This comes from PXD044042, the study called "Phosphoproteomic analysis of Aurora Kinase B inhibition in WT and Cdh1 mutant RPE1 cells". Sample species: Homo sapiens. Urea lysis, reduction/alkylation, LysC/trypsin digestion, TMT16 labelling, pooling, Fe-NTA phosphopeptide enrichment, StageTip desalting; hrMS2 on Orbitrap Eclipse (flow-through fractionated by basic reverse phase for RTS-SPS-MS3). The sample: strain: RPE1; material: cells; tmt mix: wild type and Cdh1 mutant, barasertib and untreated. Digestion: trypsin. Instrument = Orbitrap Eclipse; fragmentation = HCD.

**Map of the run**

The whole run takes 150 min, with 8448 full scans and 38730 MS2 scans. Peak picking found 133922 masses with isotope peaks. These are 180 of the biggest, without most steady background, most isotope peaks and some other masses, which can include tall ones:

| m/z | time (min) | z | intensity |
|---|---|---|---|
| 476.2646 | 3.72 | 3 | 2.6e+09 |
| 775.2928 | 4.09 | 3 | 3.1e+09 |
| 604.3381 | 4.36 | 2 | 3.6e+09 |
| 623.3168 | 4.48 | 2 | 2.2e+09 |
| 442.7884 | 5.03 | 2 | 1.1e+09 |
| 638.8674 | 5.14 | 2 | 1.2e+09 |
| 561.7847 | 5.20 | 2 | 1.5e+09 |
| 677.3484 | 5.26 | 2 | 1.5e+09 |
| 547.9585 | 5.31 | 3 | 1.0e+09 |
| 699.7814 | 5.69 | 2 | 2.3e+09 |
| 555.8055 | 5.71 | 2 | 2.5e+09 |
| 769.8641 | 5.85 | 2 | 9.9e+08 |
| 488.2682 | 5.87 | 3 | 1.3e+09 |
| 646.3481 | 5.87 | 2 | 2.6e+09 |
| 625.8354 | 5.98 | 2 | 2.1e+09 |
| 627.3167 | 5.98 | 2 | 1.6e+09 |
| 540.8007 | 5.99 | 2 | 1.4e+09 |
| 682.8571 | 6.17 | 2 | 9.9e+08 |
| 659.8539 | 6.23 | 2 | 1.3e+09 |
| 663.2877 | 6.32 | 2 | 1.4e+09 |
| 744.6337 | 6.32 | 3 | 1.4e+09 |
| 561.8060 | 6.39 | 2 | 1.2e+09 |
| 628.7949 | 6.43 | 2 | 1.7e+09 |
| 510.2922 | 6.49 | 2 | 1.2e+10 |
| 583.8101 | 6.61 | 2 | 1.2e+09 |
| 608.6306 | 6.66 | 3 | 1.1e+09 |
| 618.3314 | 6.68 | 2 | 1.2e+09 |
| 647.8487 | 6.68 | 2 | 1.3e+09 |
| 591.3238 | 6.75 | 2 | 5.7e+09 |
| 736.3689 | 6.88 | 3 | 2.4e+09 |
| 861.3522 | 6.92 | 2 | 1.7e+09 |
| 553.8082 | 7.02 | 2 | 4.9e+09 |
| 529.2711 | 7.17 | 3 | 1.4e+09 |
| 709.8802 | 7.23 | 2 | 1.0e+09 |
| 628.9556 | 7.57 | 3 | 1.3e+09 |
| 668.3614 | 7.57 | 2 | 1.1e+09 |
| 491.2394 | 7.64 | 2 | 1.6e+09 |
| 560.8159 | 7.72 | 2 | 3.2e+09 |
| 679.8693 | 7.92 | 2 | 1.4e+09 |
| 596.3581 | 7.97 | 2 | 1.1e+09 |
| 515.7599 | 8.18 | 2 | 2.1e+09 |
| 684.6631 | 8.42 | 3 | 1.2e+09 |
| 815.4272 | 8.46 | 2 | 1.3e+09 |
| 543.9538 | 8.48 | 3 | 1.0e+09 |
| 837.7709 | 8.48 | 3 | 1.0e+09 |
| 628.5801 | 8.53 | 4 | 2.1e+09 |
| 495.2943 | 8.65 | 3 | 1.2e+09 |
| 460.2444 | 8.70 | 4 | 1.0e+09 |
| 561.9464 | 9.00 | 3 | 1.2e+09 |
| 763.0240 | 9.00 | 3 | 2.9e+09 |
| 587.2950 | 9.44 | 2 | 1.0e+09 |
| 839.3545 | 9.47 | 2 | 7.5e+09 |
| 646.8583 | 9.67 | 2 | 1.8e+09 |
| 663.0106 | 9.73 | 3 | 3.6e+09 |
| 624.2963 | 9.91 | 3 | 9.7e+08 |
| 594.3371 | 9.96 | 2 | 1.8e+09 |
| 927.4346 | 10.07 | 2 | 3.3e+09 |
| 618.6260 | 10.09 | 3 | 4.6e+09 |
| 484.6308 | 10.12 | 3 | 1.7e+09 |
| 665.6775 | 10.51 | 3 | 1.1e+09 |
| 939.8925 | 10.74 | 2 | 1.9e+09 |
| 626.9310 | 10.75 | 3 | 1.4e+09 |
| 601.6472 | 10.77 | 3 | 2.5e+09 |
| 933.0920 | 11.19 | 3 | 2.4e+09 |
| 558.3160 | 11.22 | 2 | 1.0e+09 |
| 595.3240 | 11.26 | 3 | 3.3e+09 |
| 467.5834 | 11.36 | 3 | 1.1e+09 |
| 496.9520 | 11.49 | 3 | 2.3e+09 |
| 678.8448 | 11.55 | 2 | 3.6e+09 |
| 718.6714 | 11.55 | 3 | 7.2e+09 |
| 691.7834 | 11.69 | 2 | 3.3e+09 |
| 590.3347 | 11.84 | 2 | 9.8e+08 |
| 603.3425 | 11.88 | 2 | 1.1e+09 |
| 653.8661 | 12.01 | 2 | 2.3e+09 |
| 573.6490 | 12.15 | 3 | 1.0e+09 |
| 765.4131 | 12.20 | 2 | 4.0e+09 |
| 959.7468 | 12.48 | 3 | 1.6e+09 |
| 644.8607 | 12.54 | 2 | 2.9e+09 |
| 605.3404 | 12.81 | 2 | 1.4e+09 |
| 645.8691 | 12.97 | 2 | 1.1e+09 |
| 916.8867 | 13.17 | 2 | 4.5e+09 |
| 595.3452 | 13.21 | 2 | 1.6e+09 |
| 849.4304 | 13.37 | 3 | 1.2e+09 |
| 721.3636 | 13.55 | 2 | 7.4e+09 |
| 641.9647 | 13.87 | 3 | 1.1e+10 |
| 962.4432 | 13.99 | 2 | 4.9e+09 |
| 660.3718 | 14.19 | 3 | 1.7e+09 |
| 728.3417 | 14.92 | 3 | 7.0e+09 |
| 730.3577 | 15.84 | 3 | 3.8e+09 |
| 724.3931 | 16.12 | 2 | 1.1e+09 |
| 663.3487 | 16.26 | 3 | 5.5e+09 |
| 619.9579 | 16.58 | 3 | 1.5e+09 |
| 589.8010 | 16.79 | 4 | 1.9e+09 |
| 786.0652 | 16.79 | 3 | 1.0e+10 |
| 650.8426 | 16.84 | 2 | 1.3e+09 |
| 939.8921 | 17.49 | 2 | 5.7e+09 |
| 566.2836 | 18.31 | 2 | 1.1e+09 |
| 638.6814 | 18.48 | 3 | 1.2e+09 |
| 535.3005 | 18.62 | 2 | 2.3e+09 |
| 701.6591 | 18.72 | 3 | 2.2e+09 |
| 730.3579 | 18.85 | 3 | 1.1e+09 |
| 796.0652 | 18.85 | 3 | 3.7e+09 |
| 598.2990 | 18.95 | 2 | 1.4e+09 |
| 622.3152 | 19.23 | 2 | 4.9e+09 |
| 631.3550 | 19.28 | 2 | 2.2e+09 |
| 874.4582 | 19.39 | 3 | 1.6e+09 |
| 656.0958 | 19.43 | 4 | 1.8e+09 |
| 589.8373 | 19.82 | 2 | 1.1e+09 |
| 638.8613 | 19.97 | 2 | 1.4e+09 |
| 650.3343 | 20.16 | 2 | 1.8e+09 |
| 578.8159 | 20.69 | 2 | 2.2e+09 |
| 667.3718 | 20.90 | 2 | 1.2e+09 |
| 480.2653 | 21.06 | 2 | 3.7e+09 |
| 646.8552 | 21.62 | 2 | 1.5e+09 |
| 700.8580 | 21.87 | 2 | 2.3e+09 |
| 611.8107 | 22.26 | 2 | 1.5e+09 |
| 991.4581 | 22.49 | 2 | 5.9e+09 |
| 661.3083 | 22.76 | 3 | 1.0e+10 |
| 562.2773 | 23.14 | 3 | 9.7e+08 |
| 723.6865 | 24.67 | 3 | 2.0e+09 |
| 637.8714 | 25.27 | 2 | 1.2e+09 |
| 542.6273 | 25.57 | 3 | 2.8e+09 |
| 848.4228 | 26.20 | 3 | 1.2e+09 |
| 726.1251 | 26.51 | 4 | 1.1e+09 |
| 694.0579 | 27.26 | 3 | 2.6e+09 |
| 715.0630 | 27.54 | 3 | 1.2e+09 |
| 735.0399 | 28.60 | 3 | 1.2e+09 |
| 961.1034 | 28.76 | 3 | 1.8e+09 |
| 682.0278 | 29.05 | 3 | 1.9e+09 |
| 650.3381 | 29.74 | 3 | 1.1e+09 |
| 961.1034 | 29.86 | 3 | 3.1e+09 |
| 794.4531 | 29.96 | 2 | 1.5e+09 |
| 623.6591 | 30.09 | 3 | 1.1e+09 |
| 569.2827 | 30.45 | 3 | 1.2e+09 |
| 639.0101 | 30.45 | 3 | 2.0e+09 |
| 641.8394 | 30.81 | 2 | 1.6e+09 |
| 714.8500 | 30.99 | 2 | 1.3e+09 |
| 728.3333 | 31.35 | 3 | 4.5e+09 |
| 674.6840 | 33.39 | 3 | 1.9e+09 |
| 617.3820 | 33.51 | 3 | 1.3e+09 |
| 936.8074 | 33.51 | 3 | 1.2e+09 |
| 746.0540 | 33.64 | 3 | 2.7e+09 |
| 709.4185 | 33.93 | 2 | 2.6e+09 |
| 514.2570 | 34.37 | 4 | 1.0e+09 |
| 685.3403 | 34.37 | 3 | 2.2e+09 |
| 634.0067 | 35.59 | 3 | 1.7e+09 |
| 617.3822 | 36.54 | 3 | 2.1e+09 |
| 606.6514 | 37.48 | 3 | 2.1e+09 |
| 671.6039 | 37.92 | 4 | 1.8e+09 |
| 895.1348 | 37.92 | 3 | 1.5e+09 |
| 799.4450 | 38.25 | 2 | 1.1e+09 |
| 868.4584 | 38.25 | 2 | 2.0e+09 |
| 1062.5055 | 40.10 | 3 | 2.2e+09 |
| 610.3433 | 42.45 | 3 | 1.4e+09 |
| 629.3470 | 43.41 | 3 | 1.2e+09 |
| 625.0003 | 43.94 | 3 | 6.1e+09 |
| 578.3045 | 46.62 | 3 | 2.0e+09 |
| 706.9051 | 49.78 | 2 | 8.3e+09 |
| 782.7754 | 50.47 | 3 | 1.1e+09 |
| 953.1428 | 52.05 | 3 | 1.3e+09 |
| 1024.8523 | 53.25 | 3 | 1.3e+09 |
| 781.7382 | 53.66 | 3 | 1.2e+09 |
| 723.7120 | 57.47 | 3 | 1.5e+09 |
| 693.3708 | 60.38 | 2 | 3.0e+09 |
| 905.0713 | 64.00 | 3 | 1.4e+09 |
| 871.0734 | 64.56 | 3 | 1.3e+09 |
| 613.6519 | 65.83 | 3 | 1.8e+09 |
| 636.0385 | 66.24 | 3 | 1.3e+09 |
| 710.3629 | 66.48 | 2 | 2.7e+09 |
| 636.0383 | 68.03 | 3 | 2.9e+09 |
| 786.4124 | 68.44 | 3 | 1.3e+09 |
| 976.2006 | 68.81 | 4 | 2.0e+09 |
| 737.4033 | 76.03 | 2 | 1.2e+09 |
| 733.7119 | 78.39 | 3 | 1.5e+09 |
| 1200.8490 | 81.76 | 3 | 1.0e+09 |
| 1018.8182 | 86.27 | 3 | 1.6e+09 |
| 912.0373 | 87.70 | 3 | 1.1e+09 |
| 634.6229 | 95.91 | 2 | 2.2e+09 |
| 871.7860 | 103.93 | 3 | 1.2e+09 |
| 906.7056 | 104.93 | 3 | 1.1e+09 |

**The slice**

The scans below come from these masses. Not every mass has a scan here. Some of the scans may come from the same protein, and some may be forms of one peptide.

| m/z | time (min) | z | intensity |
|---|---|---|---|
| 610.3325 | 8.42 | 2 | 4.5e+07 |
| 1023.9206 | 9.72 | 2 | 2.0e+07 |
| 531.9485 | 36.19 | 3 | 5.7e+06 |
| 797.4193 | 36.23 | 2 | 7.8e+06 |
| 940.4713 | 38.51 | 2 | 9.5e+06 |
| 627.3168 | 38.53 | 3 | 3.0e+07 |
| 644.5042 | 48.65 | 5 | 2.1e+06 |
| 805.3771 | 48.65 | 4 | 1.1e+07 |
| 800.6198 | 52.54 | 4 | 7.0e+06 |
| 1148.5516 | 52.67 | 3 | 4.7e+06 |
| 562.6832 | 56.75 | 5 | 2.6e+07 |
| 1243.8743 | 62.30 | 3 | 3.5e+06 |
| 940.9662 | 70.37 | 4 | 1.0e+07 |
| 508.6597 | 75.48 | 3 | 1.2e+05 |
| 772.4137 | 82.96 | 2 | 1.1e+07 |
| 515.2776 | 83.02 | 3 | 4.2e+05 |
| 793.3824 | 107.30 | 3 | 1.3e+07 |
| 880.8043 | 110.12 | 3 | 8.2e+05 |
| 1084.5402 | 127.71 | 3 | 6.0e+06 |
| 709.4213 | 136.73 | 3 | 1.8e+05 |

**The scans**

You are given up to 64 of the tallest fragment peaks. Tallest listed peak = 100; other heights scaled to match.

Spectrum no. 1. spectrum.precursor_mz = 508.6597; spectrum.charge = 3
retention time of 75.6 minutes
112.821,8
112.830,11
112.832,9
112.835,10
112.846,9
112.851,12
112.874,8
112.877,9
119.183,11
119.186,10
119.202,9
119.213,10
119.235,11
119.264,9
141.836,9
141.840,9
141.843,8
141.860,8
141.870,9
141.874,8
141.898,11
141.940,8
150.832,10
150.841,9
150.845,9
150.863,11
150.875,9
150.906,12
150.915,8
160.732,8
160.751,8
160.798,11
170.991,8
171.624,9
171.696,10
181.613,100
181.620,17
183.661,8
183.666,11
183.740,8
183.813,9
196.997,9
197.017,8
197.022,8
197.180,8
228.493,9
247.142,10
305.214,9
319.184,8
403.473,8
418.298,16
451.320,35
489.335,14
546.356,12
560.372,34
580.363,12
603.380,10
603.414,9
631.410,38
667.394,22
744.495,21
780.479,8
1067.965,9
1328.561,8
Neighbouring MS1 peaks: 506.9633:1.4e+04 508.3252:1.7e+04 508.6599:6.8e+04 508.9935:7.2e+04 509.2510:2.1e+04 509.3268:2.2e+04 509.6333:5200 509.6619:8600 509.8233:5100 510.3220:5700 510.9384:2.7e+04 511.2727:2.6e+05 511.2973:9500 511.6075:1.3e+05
Suggested sequence: (+304.21)-AIAALISEK(+304.21)
Certainty: highly likely
Could also be: none in contention
From: DnaJ homolog subfamily C member 10 (DNAJC10, Q8IXB1)
Peaks accounted for:
whole tag: 305.214
y1: 451.320
b2: 489.335
b3: 560.372
y2: 580.363
a4: 603.414
b4: 631.410
y3: 667.394
b5: 744.495
y4: 780.479

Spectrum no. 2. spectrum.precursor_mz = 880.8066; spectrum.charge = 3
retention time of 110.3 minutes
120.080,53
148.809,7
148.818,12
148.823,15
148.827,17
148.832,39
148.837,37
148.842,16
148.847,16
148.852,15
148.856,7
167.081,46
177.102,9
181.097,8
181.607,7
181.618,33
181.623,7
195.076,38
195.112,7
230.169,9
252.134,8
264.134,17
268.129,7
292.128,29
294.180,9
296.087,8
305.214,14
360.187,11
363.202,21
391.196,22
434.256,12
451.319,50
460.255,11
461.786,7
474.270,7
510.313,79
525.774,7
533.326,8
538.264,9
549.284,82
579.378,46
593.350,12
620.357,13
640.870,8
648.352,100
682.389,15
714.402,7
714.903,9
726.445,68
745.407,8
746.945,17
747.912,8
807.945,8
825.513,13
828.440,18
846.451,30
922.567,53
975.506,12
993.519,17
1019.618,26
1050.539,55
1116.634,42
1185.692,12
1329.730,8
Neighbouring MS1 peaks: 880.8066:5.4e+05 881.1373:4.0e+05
Suggested sequence: (+304.21)-EDVPTFGPPLPS(+79.97)PPVFQK(+304.21)
Certainty: almost certain
Could also be: none in contention
From: Rap1 GTPase-activating protein 2 (RAP1GAP2, Q684P5)
Peaks accounted for:
immonium F: 120.080
int(PP): 195.112
int(GPP): 252.134
int(PPV): 294.180
whole tag: 305.214
b1: 434.256
y1: 451.319
y5^2+: 461.786
y6^2+: 510.313
b2: 549.284
y2: 579.378
y8-H3PO4^2+: 593.350
a3: 620.357
b3: 648.352
y3: 726.445
b4: 745.407
y11-H3PO4^2+: 746.945
y4: 825.513
b5-H2O: 828.440
b5: 846.451
y5: 922.567
b6-H2O: 975.506
b6: 993.519
y6: 1019.618
b7: 1050.539
y8-H3PO4: 1185.692

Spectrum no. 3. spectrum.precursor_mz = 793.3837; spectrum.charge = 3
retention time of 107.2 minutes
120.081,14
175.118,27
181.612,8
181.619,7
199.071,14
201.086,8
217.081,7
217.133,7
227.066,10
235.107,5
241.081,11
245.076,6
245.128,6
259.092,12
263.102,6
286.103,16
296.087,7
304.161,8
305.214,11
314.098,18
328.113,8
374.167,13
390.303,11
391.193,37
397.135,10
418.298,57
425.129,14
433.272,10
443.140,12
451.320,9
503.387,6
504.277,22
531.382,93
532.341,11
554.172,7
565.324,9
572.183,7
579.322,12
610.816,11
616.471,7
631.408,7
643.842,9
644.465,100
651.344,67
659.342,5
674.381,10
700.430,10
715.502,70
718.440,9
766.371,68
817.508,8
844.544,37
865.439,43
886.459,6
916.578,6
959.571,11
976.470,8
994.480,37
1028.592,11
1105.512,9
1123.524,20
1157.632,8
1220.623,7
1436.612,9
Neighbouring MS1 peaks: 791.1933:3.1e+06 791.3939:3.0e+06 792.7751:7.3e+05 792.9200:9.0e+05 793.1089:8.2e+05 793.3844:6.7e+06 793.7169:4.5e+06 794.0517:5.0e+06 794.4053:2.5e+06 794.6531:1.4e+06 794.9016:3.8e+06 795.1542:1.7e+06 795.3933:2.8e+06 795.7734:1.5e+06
Suggested sequence: (+304.21)-LLLAEDS(+79.97)EEEVDFLSER
Certainty: almost certain
Could also be: none in contention
From: Mediator of DNA damage checkpoint protein 1 (MDC1, Q14676)
Peaks accounted for:
immonium F: 120.081
y1: 175.118
int(SE-H2O): 199.071
int(AE): 201.086
int(SE): 217.081
int(ED-H2O): 227.066
int(DF-CO): 235.107
int(EE-H2O): 241.081
int(ED): 245.076
int(EE): 259.092
int(DF): 263.102
y2: 304.161
whole tag: 305.214
y3-NH3: 374.167
a1: 390.303
y3: 391.193
b1: 418.298
a2: 503.387
y4: 504.277
b2: 531.382
a3: 616.471
b3: 644.465
y5: 651.344
b4: 715.502
y6: 766.371
b5: 844.544
y7: 865.439
b6: 959.571
y8-H2O: 976.470
y8: 994.480
b7-H3PO4: 1028.592
y9-H2O: 1105.512
y9: 1123.524
b8-H3PO4: 1157.632
y12-H3PO4: 1436.612

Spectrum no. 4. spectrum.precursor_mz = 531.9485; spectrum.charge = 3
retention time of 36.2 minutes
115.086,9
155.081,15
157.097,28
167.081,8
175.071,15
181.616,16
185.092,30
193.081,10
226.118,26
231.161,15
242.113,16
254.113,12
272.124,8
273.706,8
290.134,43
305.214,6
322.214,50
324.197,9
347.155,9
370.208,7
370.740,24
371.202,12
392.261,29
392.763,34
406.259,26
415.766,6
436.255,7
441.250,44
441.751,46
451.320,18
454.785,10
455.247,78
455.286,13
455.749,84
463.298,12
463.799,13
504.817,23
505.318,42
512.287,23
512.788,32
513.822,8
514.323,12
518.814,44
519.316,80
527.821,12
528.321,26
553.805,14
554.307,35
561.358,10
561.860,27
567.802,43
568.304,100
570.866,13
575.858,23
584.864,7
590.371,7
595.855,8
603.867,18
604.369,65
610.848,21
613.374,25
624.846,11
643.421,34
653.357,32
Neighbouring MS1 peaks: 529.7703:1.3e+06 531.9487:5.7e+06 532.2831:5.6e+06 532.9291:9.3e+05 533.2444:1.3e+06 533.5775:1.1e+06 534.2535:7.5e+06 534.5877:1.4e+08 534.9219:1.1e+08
Suggested sequence: (+304.21)-RLS(+79.97)PAPQLGPSS
Certainty: almost certain
Could also be: none in contention
From: SUN domain-containing protein 2 (SUN2, Q9UH99)
Peaks accounted for:
y2-H2O: 175.071
y2: 193.081
b1^2+: 231.161
int(GPS): 242.113
y3-H2O: 272.124
y3: 290.134
whole tag: 305.214
b3-H3PO4^2+: 322.214
y4: 347.155
b4-H3PO4^2+: 370.740
b3^2+: 371.202
b5-H3PO4^2+: 406.259
b6-H3PO4^2+: 454.785
b5^2+: 455.247
b5^2+ isotope: 455.749
b7-H3PO4^2+: 518.814
b7^2+: 567.802
b9-H3PO4^2+: 603.867
b3-H3PO4: 643.421

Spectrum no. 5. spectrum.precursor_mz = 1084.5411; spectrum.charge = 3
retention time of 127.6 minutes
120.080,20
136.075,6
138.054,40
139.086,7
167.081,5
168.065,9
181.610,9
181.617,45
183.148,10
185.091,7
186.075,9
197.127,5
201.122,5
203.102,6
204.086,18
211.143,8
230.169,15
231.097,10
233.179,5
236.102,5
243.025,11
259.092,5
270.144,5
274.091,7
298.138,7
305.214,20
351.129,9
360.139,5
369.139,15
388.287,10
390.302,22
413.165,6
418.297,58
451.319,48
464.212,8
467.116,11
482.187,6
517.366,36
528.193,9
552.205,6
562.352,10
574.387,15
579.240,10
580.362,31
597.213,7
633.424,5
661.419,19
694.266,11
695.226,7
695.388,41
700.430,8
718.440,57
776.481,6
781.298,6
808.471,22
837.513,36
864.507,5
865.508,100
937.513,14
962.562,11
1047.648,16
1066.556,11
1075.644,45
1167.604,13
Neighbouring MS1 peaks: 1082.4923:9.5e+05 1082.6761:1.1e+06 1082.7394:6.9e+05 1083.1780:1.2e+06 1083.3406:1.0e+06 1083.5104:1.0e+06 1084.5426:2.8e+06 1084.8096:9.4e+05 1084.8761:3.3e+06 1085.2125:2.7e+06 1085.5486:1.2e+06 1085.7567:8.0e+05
Suggested sequence: (+304.21)-LVGSGFPLPS(+79.97)SDLDDSLTEEIDEK(+304.21)
Certainty: less likely
Could also be: (+304.21)-LVGSGFPLPSS(+79.97)DLDDSLTEEIDEK(+304.21) - less likely; (+304.21)-LVGSGFPLPSSDLDDS(+79.97)LTEEIDEK(+304.21) - less likely
From: Myb/SANT-like DNA-binding domain-containing protein 4 (MSANTD4, Q8NCY6)
Fragments explained for the first candidate:
immonium F: 120.080
int(PL-CO): 183.148
int(SL): 201.122
int(TE-CO): 203.102
int(PL): 211.143
int(TE): 231.097
int(EE): 259.092
whole tag: 305.214
int(TEE): 360.139
a1: 390.302
b1: 418.297
y1: 451.319
int(PS(+79.97)SD): 467.116
b2: 517.366
y2-H2O: 562.352
b3: 574.387
y2: 580.362
a4: 633.424
b4: 661.419
int(PS(+79.97)SDLD): 695.226
y3: 695.388
b5-H2O: 700.430
b5: 718.440
y4: 808.471
a6: 837.513
b6: 865.508
y5: 937.513
b7: 962.562
a8: 1047.648
y6: 1066.556
b8: 1075.644
y7: 1167.604

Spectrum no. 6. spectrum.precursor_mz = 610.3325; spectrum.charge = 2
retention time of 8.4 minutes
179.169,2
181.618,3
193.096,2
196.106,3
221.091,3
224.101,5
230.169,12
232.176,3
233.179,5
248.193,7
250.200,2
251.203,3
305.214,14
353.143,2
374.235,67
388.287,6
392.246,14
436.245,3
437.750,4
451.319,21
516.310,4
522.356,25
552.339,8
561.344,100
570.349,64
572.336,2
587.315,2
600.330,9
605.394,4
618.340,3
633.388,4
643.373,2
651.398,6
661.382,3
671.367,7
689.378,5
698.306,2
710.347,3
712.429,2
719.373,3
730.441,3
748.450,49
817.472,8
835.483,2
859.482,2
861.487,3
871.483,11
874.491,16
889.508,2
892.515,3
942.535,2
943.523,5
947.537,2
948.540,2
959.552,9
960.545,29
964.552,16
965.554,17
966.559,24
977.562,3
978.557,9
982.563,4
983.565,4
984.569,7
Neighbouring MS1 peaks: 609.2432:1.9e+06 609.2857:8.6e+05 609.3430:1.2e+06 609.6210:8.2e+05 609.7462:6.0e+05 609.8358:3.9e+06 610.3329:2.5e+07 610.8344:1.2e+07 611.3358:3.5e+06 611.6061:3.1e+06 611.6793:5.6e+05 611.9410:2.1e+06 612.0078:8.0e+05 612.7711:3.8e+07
Suggested sequence: unassigned

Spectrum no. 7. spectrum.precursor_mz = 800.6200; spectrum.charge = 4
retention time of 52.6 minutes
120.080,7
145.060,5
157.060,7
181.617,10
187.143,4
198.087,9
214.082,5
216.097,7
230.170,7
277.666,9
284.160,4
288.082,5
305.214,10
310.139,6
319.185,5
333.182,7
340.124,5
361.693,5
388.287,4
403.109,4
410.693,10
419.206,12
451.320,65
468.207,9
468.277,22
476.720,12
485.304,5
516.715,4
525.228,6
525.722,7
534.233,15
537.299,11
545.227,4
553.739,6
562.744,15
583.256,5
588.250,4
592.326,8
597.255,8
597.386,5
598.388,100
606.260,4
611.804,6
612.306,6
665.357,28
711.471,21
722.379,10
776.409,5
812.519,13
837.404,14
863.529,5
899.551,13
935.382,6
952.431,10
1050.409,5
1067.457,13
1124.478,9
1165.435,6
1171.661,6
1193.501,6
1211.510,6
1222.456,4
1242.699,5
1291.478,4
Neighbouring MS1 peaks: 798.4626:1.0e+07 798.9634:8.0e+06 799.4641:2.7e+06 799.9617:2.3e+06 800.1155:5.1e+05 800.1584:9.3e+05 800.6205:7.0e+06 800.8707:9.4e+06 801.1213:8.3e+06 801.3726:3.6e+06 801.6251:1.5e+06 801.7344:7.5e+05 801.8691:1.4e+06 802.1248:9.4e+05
Suggested sequence: (+304.21)-YS(+79.97)QGDDDGSSSSGGSSVAGSQSTLFK(+304.21)
Certainty: almost certain
Could also be: none in contention
From: SUN domain-containing protein 2 (SUN2, Q9UH99)
Peaks accounted for:
immonium F: 120.080
int(GS): 145.060
int(SQ-H2O): 198.087
int(SQ): 216.097
int(GDD): 288.082
whole tag: 305.214
int(GDDD): 403.109
y1: 451.320
b1: 468.277
b2-H3PO4: 537.299
y2: 598.388
b3-H3PO4: 665.357
y3: 711.471
b4-H3PO4: 722.379
y4: 812.519
b5-H3PO4: 837.404
y5: 899.551
b5: 935.382
b6-H3PO4: 952.431
b6: 1050.409
b7-H3PO4: 1067.457
b8-H3PO4: 1124.478
b7: 1165.435
y8: 1171.661
b9-H3PO4: 1211.510
b8: 1222.456
y9: 1242.699
b9-H2O: 1291.478

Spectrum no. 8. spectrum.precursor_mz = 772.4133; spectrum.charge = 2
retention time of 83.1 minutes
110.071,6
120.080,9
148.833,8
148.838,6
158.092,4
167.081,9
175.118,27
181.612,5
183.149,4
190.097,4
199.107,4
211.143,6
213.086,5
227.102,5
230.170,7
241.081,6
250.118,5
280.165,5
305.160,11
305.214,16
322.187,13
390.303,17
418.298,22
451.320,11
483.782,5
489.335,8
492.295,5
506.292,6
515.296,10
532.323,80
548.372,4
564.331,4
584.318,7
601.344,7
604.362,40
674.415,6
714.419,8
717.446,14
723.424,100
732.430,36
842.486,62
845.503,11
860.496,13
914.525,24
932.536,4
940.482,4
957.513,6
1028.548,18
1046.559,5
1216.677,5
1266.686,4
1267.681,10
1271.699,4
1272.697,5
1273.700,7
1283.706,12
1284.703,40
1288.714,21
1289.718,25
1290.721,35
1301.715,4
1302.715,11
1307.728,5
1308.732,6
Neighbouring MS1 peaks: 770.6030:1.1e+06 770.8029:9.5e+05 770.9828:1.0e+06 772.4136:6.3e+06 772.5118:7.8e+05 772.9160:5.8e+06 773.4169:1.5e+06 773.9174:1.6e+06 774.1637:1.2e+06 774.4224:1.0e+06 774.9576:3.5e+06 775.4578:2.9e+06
Suggested sequence: (+304.21)-IADLQS(+79.97)PLFR
Certainty: almost certain
Could also be: none in contention
From: Sacsin (SACS, Q9NZJ4)
Peaks accounted for:
immonium F: 120.080
y1-NH3: 158.092
y1: 175.118
int(PL-CO): 183.149
int(PL): 211.143
y2-NH3: 305.160
whole tag: 305.214
y2: 322.187
a1: 390.303
b1: 418.298
b2: 489.335
y4-NH3: 515.296
y4: 532.323
y5-H3PO4: 601.344
b3: 604.362
b4: 717.446
precursor-H3PO4^2+: 723.424
y7-H3PO4: 842.486
b5: 845.503
b6-H3PO4: 914.525
y8-H3PO4: 957.513
y9-H3PO4: 1028.548

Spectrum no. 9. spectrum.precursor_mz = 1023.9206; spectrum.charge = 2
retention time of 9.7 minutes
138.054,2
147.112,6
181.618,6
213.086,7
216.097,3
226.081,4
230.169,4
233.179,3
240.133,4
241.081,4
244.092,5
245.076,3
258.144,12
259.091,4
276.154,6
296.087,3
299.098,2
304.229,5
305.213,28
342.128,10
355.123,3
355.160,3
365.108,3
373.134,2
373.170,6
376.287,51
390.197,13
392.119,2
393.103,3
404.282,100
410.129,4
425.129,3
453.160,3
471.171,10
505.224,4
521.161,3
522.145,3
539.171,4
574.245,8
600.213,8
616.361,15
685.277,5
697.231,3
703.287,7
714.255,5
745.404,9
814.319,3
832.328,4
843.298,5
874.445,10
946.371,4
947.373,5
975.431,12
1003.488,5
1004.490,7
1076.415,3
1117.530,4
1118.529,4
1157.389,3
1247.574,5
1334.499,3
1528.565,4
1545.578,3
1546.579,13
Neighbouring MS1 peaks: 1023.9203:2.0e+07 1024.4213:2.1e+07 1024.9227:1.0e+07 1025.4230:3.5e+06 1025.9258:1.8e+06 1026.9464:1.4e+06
Suggested sequence: unknown

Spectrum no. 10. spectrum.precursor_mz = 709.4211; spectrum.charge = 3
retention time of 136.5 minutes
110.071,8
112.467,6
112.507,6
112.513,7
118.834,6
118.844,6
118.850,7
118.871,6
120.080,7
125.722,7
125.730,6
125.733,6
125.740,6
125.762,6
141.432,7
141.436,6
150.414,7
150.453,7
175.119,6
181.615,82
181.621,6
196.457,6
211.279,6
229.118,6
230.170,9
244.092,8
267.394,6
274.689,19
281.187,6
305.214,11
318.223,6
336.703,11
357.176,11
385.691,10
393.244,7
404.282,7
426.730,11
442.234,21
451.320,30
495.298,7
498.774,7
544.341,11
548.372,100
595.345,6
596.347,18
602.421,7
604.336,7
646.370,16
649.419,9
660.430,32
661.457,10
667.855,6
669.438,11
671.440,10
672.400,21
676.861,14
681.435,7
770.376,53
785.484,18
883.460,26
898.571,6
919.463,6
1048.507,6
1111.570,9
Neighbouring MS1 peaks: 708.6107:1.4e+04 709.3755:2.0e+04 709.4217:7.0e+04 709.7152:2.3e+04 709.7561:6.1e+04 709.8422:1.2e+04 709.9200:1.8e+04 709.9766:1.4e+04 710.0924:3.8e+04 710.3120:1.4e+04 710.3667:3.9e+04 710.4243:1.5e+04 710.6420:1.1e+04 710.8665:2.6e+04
Suggested sequence: (+304.21)-GS(+79.97)LQILDQLLLPK(+304.21)
Certainty: almost certain
Could also be: none in contention
From: Methylthioribose-1-phosphate isomerase (MRI1, Q9BV20)
Peaks accounted for:
y2^2+: 274.689
whole tag: 305.214
int(LDQ): 357.176
y1: 451.320
b3-H3PO4: 544.341
y2: 548.372
y3: 661.457
b4-H3PO4: 672.400
b4: 770.376
b5-H3PO4: 785.484
b5: 883.460
b6-H3PO4: 898.571
b7: 1111.570

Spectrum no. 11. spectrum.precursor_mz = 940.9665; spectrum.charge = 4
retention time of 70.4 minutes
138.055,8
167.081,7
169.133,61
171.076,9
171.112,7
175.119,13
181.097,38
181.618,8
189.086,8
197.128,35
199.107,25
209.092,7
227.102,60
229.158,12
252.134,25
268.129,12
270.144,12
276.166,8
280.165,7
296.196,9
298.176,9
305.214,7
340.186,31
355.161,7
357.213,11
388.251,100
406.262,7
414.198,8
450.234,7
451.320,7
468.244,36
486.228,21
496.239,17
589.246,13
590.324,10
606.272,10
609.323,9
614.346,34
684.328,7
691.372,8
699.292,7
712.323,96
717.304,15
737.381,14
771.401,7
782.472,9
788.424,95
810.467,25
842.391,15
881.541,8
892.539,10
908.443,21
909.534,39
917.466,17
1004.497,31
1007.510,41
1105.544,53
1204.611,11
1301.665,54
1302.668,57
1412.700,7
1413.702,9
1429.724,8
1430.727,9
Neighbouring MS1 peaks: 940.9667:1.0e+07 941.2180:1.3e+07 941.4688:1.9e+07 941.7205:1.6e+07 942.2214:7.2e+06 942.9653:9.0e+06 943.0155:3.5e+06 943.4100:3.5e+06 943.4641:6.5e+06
Suggested sequence: (+304.21)-T(+79.97)PEPVVPTAPELQPSTSTDQPVTSEPTSQVTR
Certainty: highly likely
Could also be: none in contention
From: Mediator of DNA damage checkpoint protein 1 (MDC1, Q14676)
Peaks accounted for:
int(PV-CO): 169.133
int(ST-H2O): 171.076
int(PT-CO): 171.112
y1: 175.119
int(PT-H2O): 181.097
int(ST): 189.086
int(PV): 197.128
int(PT): 199.107
int(PE-H2O): 209.092
int(PE): 227.102
int(PTA-H2O): 252.134
int(PTA): 270.144
y2: 276.166
int(VPT-H2O): 280.165
int(PVV): 296.196
int(VPT): 298.176
whole tag: 305.214
int(PEL): 340.186
int(QPST): 414.198
y8-H2O^2+: 450.234
int(PELQ): 468.244
b1: 486.228
int(PTAPE): 496.239
int(PSTSTD): 589.246
y5: 590.324
int(PTAPEL): 609.323
b3-H3PO4: 614.346
a3: 684.328
y6: 691.372
b3: 712.323
y7-NH3: 771.401
y7: 788.424
b5-H3PO4: 810.467
b5: 908.443
b6-H3PO4: 909.534
y8: 917.466
y9: 1004.497
b6: 1007.510
y10: 1105.544
y11: 1204.611
y12: 1301.665
y12 isotope: 1302.668
y13-NH3: 1412.700
y13-NH3 isotope: 1413.702
y13: 1429.724
y13 isotope: 1430.727

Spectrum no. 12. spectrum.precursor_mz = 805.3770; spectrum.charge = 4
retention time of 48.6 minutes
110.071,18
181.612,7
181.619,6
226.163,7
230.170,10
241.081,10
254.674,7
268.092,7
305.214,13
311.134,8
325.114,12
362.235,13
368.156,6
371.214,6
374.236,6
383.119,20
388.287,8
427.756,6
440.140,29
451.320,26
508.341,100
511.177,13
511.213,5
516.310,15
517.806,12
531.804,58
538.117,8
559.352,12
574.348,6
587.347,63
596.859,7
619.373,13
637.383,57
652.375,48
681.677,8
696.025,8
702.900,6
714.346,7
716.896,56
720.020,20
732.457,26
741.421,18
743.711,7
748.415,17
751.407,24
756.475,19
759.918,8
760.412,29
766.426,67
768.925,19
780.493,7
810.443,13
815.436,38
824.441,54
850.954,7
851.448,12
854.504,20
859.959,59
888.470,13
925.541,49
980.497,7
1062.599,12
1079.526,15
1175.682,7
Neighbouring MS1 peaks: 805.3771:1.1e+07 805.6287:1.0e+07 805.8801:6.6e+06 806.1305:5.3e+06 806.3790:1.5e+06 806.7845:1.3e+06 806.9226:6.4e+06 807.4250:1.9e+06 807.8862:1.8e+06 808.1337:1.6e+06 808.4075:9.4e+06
Suggested sequence: (+304.21)-GPGAPGLAHLQESQAGS(+79.97)DT(+79.97)DVEEGK(+304.21)
Certainty: highly likely
Could also be: (+304.21)-GPGAPGLAHLQES(+79.97)QAGSDT(+79.97)DVEEGK(+304.21) - less likely
From: Mediator of DNA damage checkpoint protein 1 (MDC1, Q14676)
Fragments explained for the first candidate:
immonium H: 110.071
y1^2+: 226.163
y2^2+: 254.674
whole tag: 305.214
b1: 362.235
y1: 451.320
y2: 508.341
b3: 516.310
b9^2+: 531.804
a4: 559.352
b4: 587.347
y3-H2O: 619.373
y3: 637.383
b11^2+: 652.375
b12^2+: 716.896
b6: 741.421
y4-H2O: 748.415
b13-H2O^2+: 751.407
b13^2+: 760.412
y4: 766.426
b14-H2O^2+: 815.436
b14^2+: 824.441
b15-H2O^2+: 850.954
b15-NH3^2+: 851.448
b7: 854.504
b15^2+: 859.959
b16^2+: 888.470
b8: 925.541
b18-H3PO4^2+: 980.497
b9: 1062.599
b10: 1175.682

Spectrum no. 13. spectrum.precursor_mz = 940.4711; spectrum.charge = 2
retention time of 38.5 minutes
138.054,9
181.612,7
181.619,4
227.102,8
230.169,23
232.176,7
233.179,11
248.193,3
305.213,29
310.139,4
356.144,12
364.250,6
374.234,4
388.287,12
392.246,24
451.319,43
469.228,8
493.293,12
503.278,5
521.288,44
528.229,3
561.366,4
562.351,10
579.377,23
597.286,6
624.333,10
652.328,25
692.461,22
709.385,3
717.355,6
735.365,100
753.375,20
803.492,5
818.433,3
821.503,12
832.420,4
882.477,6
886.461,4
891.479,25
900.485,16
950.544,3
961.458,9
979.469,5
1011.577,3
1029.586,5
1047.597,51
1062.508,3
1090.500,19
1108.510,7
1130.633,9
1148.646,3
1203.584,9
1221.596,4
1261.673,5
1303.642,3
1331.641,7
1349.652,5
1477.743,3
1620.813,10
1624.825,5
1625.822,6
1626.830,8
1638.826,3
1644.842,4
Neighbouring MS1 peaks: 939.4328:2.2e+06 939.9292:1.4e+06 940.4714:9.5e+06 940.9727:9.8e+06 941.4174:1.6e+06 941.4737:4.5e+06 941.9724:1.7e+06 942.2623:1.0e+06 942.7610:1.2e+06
Suggested sequence: (+304.21)-SEMT(+79.97)PEELQK(+304.21)
Certainty: almost certain
Could also be: none in contention
From: Small nuclear ribonucleoprotein Sm D2 (SNRPD2, P62316)
Peaks accounted for:
int(PE): 227.102
whole tag: 305.213
int(PEE): 356.144
a1: 364.250
b1: 392.246
y1: 451.319
int(PEEL): 469.228
a2: 493.293
b2-H2O: 503.278
b2: 521.288
y2-H2O: 561.366
y2-NH3: 562.351
y2: 579.377
int(PEELQ): 597.286
a3: 624.333
b3: 652.328
y3: 692.461
b4-H3PO4: 735.365
y4-H2O: 803.492
y4: 821.503
b5-H3PO4: 832.420
precursor-H3PO4^2+: 891.479
y5: 950.544
b6-H3PO4: 961.458
y6-H2O: 1029.586
y6: 1047.597
b7-H3PO4: 1090.500
y7-H3PO4: 1130.633
b8-H3PO4: 1203.584
y8-H3PO4: 1261.673
b9-H3PO4: 1331.641

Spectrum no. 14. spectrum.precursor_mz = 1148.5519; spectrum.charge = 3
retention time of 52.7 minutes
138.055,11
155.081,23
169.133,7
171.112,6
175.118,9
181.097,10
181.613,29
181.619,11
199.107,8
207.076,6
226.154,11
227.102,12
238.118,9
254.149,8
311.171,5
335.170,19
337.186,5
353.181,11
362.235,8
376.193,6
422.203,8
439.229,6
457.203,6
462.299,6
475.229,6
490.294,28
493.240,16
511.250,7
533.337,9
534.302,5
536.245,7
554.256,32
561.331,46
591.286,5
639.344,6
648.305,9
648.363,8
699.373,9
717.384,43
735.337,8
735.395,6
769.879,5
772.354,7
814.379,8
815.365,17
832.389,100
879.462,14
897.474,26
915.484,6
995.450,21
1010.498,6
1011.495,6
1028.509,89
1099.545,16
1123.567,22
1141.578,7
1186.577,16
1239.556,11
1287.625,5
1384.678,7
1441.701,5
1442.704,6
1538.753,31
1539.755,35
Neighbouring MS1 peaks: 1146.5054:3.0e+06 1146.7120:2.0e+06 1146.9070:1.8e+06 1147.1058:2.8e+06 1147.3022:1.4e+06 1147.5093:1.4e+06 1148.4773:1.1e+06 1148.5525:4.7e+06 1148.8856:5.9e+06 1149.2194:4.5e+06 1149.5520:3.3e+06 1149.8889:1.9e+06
Suggested sequence: (+304.21)-GQASS(+79.97)PTPEPGVGAGDLPGPTSAPVPSGSQSGGR
Certainty: about even
Could also be: (+304.21)-GQASSPT(+79.97)PEPGVGAGDLPGPTSAPVPSGSQSGGR - about even
From: Mediator of DNA damage checkpoint protein 1 (MDC1, Q14676)
Fragments explained for the first candidate:
int(PG): 155.081
int(PT-CO): 171.112
y1: 175.118
int(PT-H2O): 181.097
int(PT): 199.107
int(PE): 227.102
int(PGV): 254.149
int(PGVG): 311.171
int(PGPT): 353.181
b1: 362.235
y4: 376.193
int(PGVGAG): 439.229
int(PSGSQ): 457.203
a2: 462.299
b2: 490.294
int(PGPTSA): 511.250
a3: 533.337
b3: 561.331
y6: 591.286
y7: 648.305
b4: 648.363
b5-H3PO4: 717.384
y8: 735.337
y17^2+: 769.879
y9-H2O: 814.379
b5: 815.365
y9: 832.389
b7-H3PO4: 915.484
b7-H2O: 995.450
y11-H2O: 1010.498
y11-H2O isotope: 1011.495
y11: 1028.509
y12: 1099.545
b9-H3PO4: 1141.578
y13: 1186.577
b9: 1239.556
y14: 1287.625
y15: 1384.678
y16: 1441.701
y16 isotope: 1442.704
y17: 1538.753
y17 isotope: 1539.755

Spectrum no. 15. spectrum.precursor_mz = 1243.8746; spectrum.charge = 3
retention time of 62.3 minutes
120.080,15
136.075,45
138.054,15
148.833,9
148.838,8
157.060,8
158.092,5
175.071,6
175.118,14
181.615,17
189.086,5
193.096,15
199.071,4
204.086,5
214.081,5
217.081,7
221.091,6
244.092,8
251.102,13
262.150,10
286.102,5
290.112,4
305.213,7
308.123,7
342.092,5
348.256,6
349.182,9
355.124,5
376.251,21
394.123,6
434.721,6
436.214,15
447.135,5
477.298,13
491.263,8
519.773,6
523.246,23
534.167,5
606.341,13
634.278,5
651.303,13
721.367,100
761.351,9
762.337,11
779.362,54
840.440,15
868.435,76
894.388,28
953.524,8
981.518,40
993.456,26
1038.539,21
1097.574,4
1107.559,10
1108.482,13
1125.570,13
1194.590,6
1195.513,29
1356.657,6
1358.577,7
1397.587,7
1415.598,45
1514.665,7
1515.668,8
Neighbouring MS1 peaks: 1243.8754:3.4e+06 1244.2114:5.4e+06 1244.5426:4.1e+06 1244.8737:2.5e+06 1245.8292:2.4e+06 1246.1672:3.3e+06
Suggested sequence: (+304.21)-ATEDFLGSSSGYSSEDDYVGYSDVDQQSSSSR
Certainty: almost certain
Could also be: none in contention
From: SUN domain-containing protein 2 (SUN2, Q9UH99)
Peaks accounted for:
immonium F: 120.080
immonium Y: 136.075
int(SS-H2O): 157.060
y1-NH3: 158.092
int(SS): 175.071
y1: 175.118
int(SE-CO): 189.086
int(GY-CO): 193.096
int(SE-H2O): 199.071
int(SE): 217.081
int(GY): 221.091
int(DQ): 244.092
int(YS): 251.102
y2: 262.150
int(SGY-H2O): 290.112
whole tag: 305.213
int(SGY): 308.123
a1: 348.256
y3: 349.182
b1: 376.251
int(DDY): 394.123
y4: 436.214
int(SEDD): 447.135
b2: 477.298
y5: 523.246
b3: 606.341
y6-NH3: 634.278
y6: 651.303
b4: 721.367
y7-H2O: 761.351
y7-NH3: 762.337
y7: 779.362
a5: 840.440
b5: 868.435
y8: 894.388
a6: 953.524
b6: 981.518
y9: 993.456
b7: 1038.539
a8: 1097.574
b8-H2O: 1107.559
y10: 1108.482
b8: 1125.570
b9-H2O: 1194.590
y11: 1195.513
b11: 1356.657
y12: 1358.577
y13-H2O: 1397.587
y13: 1415.598
y14: 1514.665
y14 isotope: 1515.668

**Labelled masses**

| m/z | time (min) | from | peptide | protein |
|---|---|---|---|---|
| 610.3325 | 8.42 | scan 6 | no label | - |
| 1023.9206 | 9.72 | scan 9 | no label | - |
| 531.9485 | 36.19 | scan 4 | (+304.21)-RLS(+79.97)PAPQLGPSS | SUN2 |
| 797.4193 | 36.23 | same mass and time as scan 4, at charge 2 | (+304.21)-RLS(+79.97)PAPQLGPSS | SUN2 |
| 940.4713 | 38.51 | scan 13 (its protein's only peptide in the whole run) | (+304.21)-SEMT(+79.97)PEELQK(+304.21) | SNRPD2 (rests on one peptide) |
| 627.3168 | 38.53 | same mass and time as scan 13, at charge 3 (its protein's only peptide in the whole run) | (+304.21)-SEMT(+79.97)PEELQK(+304.21) | SNRPD2 (rests on one peptide) |
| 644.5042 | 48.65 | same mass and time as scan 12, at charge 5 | (+304.21)-GPGAPGLAHLQESQAGS(+79.97)DT(+79.97)DVEEGK(+304.21) (site uncertain) | MDC1 |
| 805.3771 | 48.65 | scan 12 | (+304.21)-GPGAPGLAHLQESQAGS(+79.97)DT(+79.97)DVEEGK(+304.21) (site uncertain) | MDC1 |
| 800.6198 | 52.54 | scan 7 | (+304.21)-YS(+79.97)QGDDDGSSSSGGSSVAGSQSTLFK(+304.21) | SUN2 |
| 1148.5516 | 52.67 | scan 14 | (+304.21)-GQASS(+79.97)PTPEPGVGAGDLPGPTSAPVPSGSQSGGR (site uncertain) | MDC1 |
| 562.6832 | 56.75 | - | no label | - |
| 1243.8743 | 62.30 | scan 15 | (+304.21)-ATEDFLGSSSGYSSEDDYVGYSDVDQQSSSSR | SUN2 |
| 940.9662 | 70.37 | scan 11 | (+304.21)-T(+79.97)PEPVVPTAPELQPSTSTDQPVTSEPTSQVTR | MDC1 |
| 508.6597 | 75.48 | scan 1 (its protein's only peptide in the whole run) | (+304.21)-AIAALISEK(+304.21) | DNAJC10 (rests on one peptide) |
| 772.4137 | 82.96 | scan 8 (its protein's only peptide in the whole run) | (+304.21)-IADLQS(+79.97)PLFR | SACS (rests on one peptide) |
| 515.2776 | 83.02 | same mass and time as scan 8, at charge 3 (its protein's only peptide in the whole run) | (+304.21)-IADLQS(+79.97)PLFR | SACS (rests on one peptide) |
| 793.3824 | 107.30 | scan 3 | (+304.21)-LLLAEDS(+79.97)EEEVDFLSER | MDC1 |
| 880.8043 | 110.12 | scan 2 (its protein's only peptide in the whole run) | (+304.21)-EDVPTFGPPLPS(+79.97)PPVFQK(+304.21) | RAP1GAP2 (rests on one peptide) |
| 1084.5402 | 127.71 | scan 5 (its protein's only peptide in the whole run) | (+304.21)-LVGSGFPLPS(+79.97)SDLDDSLTEEIDEK(+304.21) (site uncertain) | MSANTD4 (rests on one peptide) |
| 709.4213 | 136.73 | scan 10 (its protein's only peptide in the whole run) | (+304.21)-GS(+79.97)LQILDQLLLPK(+304.21) | MRI1 (rests on one peptide) |

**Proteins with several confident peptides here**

- Scans 3, 11, 12 and 14: 4 peptides of Mediator of DNA damage checkpoint protein 1 (MDC1, Q14676). These scans cover residues 162-178, 360-384, 960-993 and 1157-1188 of its 2089 residues.
- Scans 4, 7 and 15: 3 peptides of SUN domain-containing protein 2 (SUN2, Q9UH99). These scans cover residues 11-36, 52-63 and 123-154 of its 717 residues.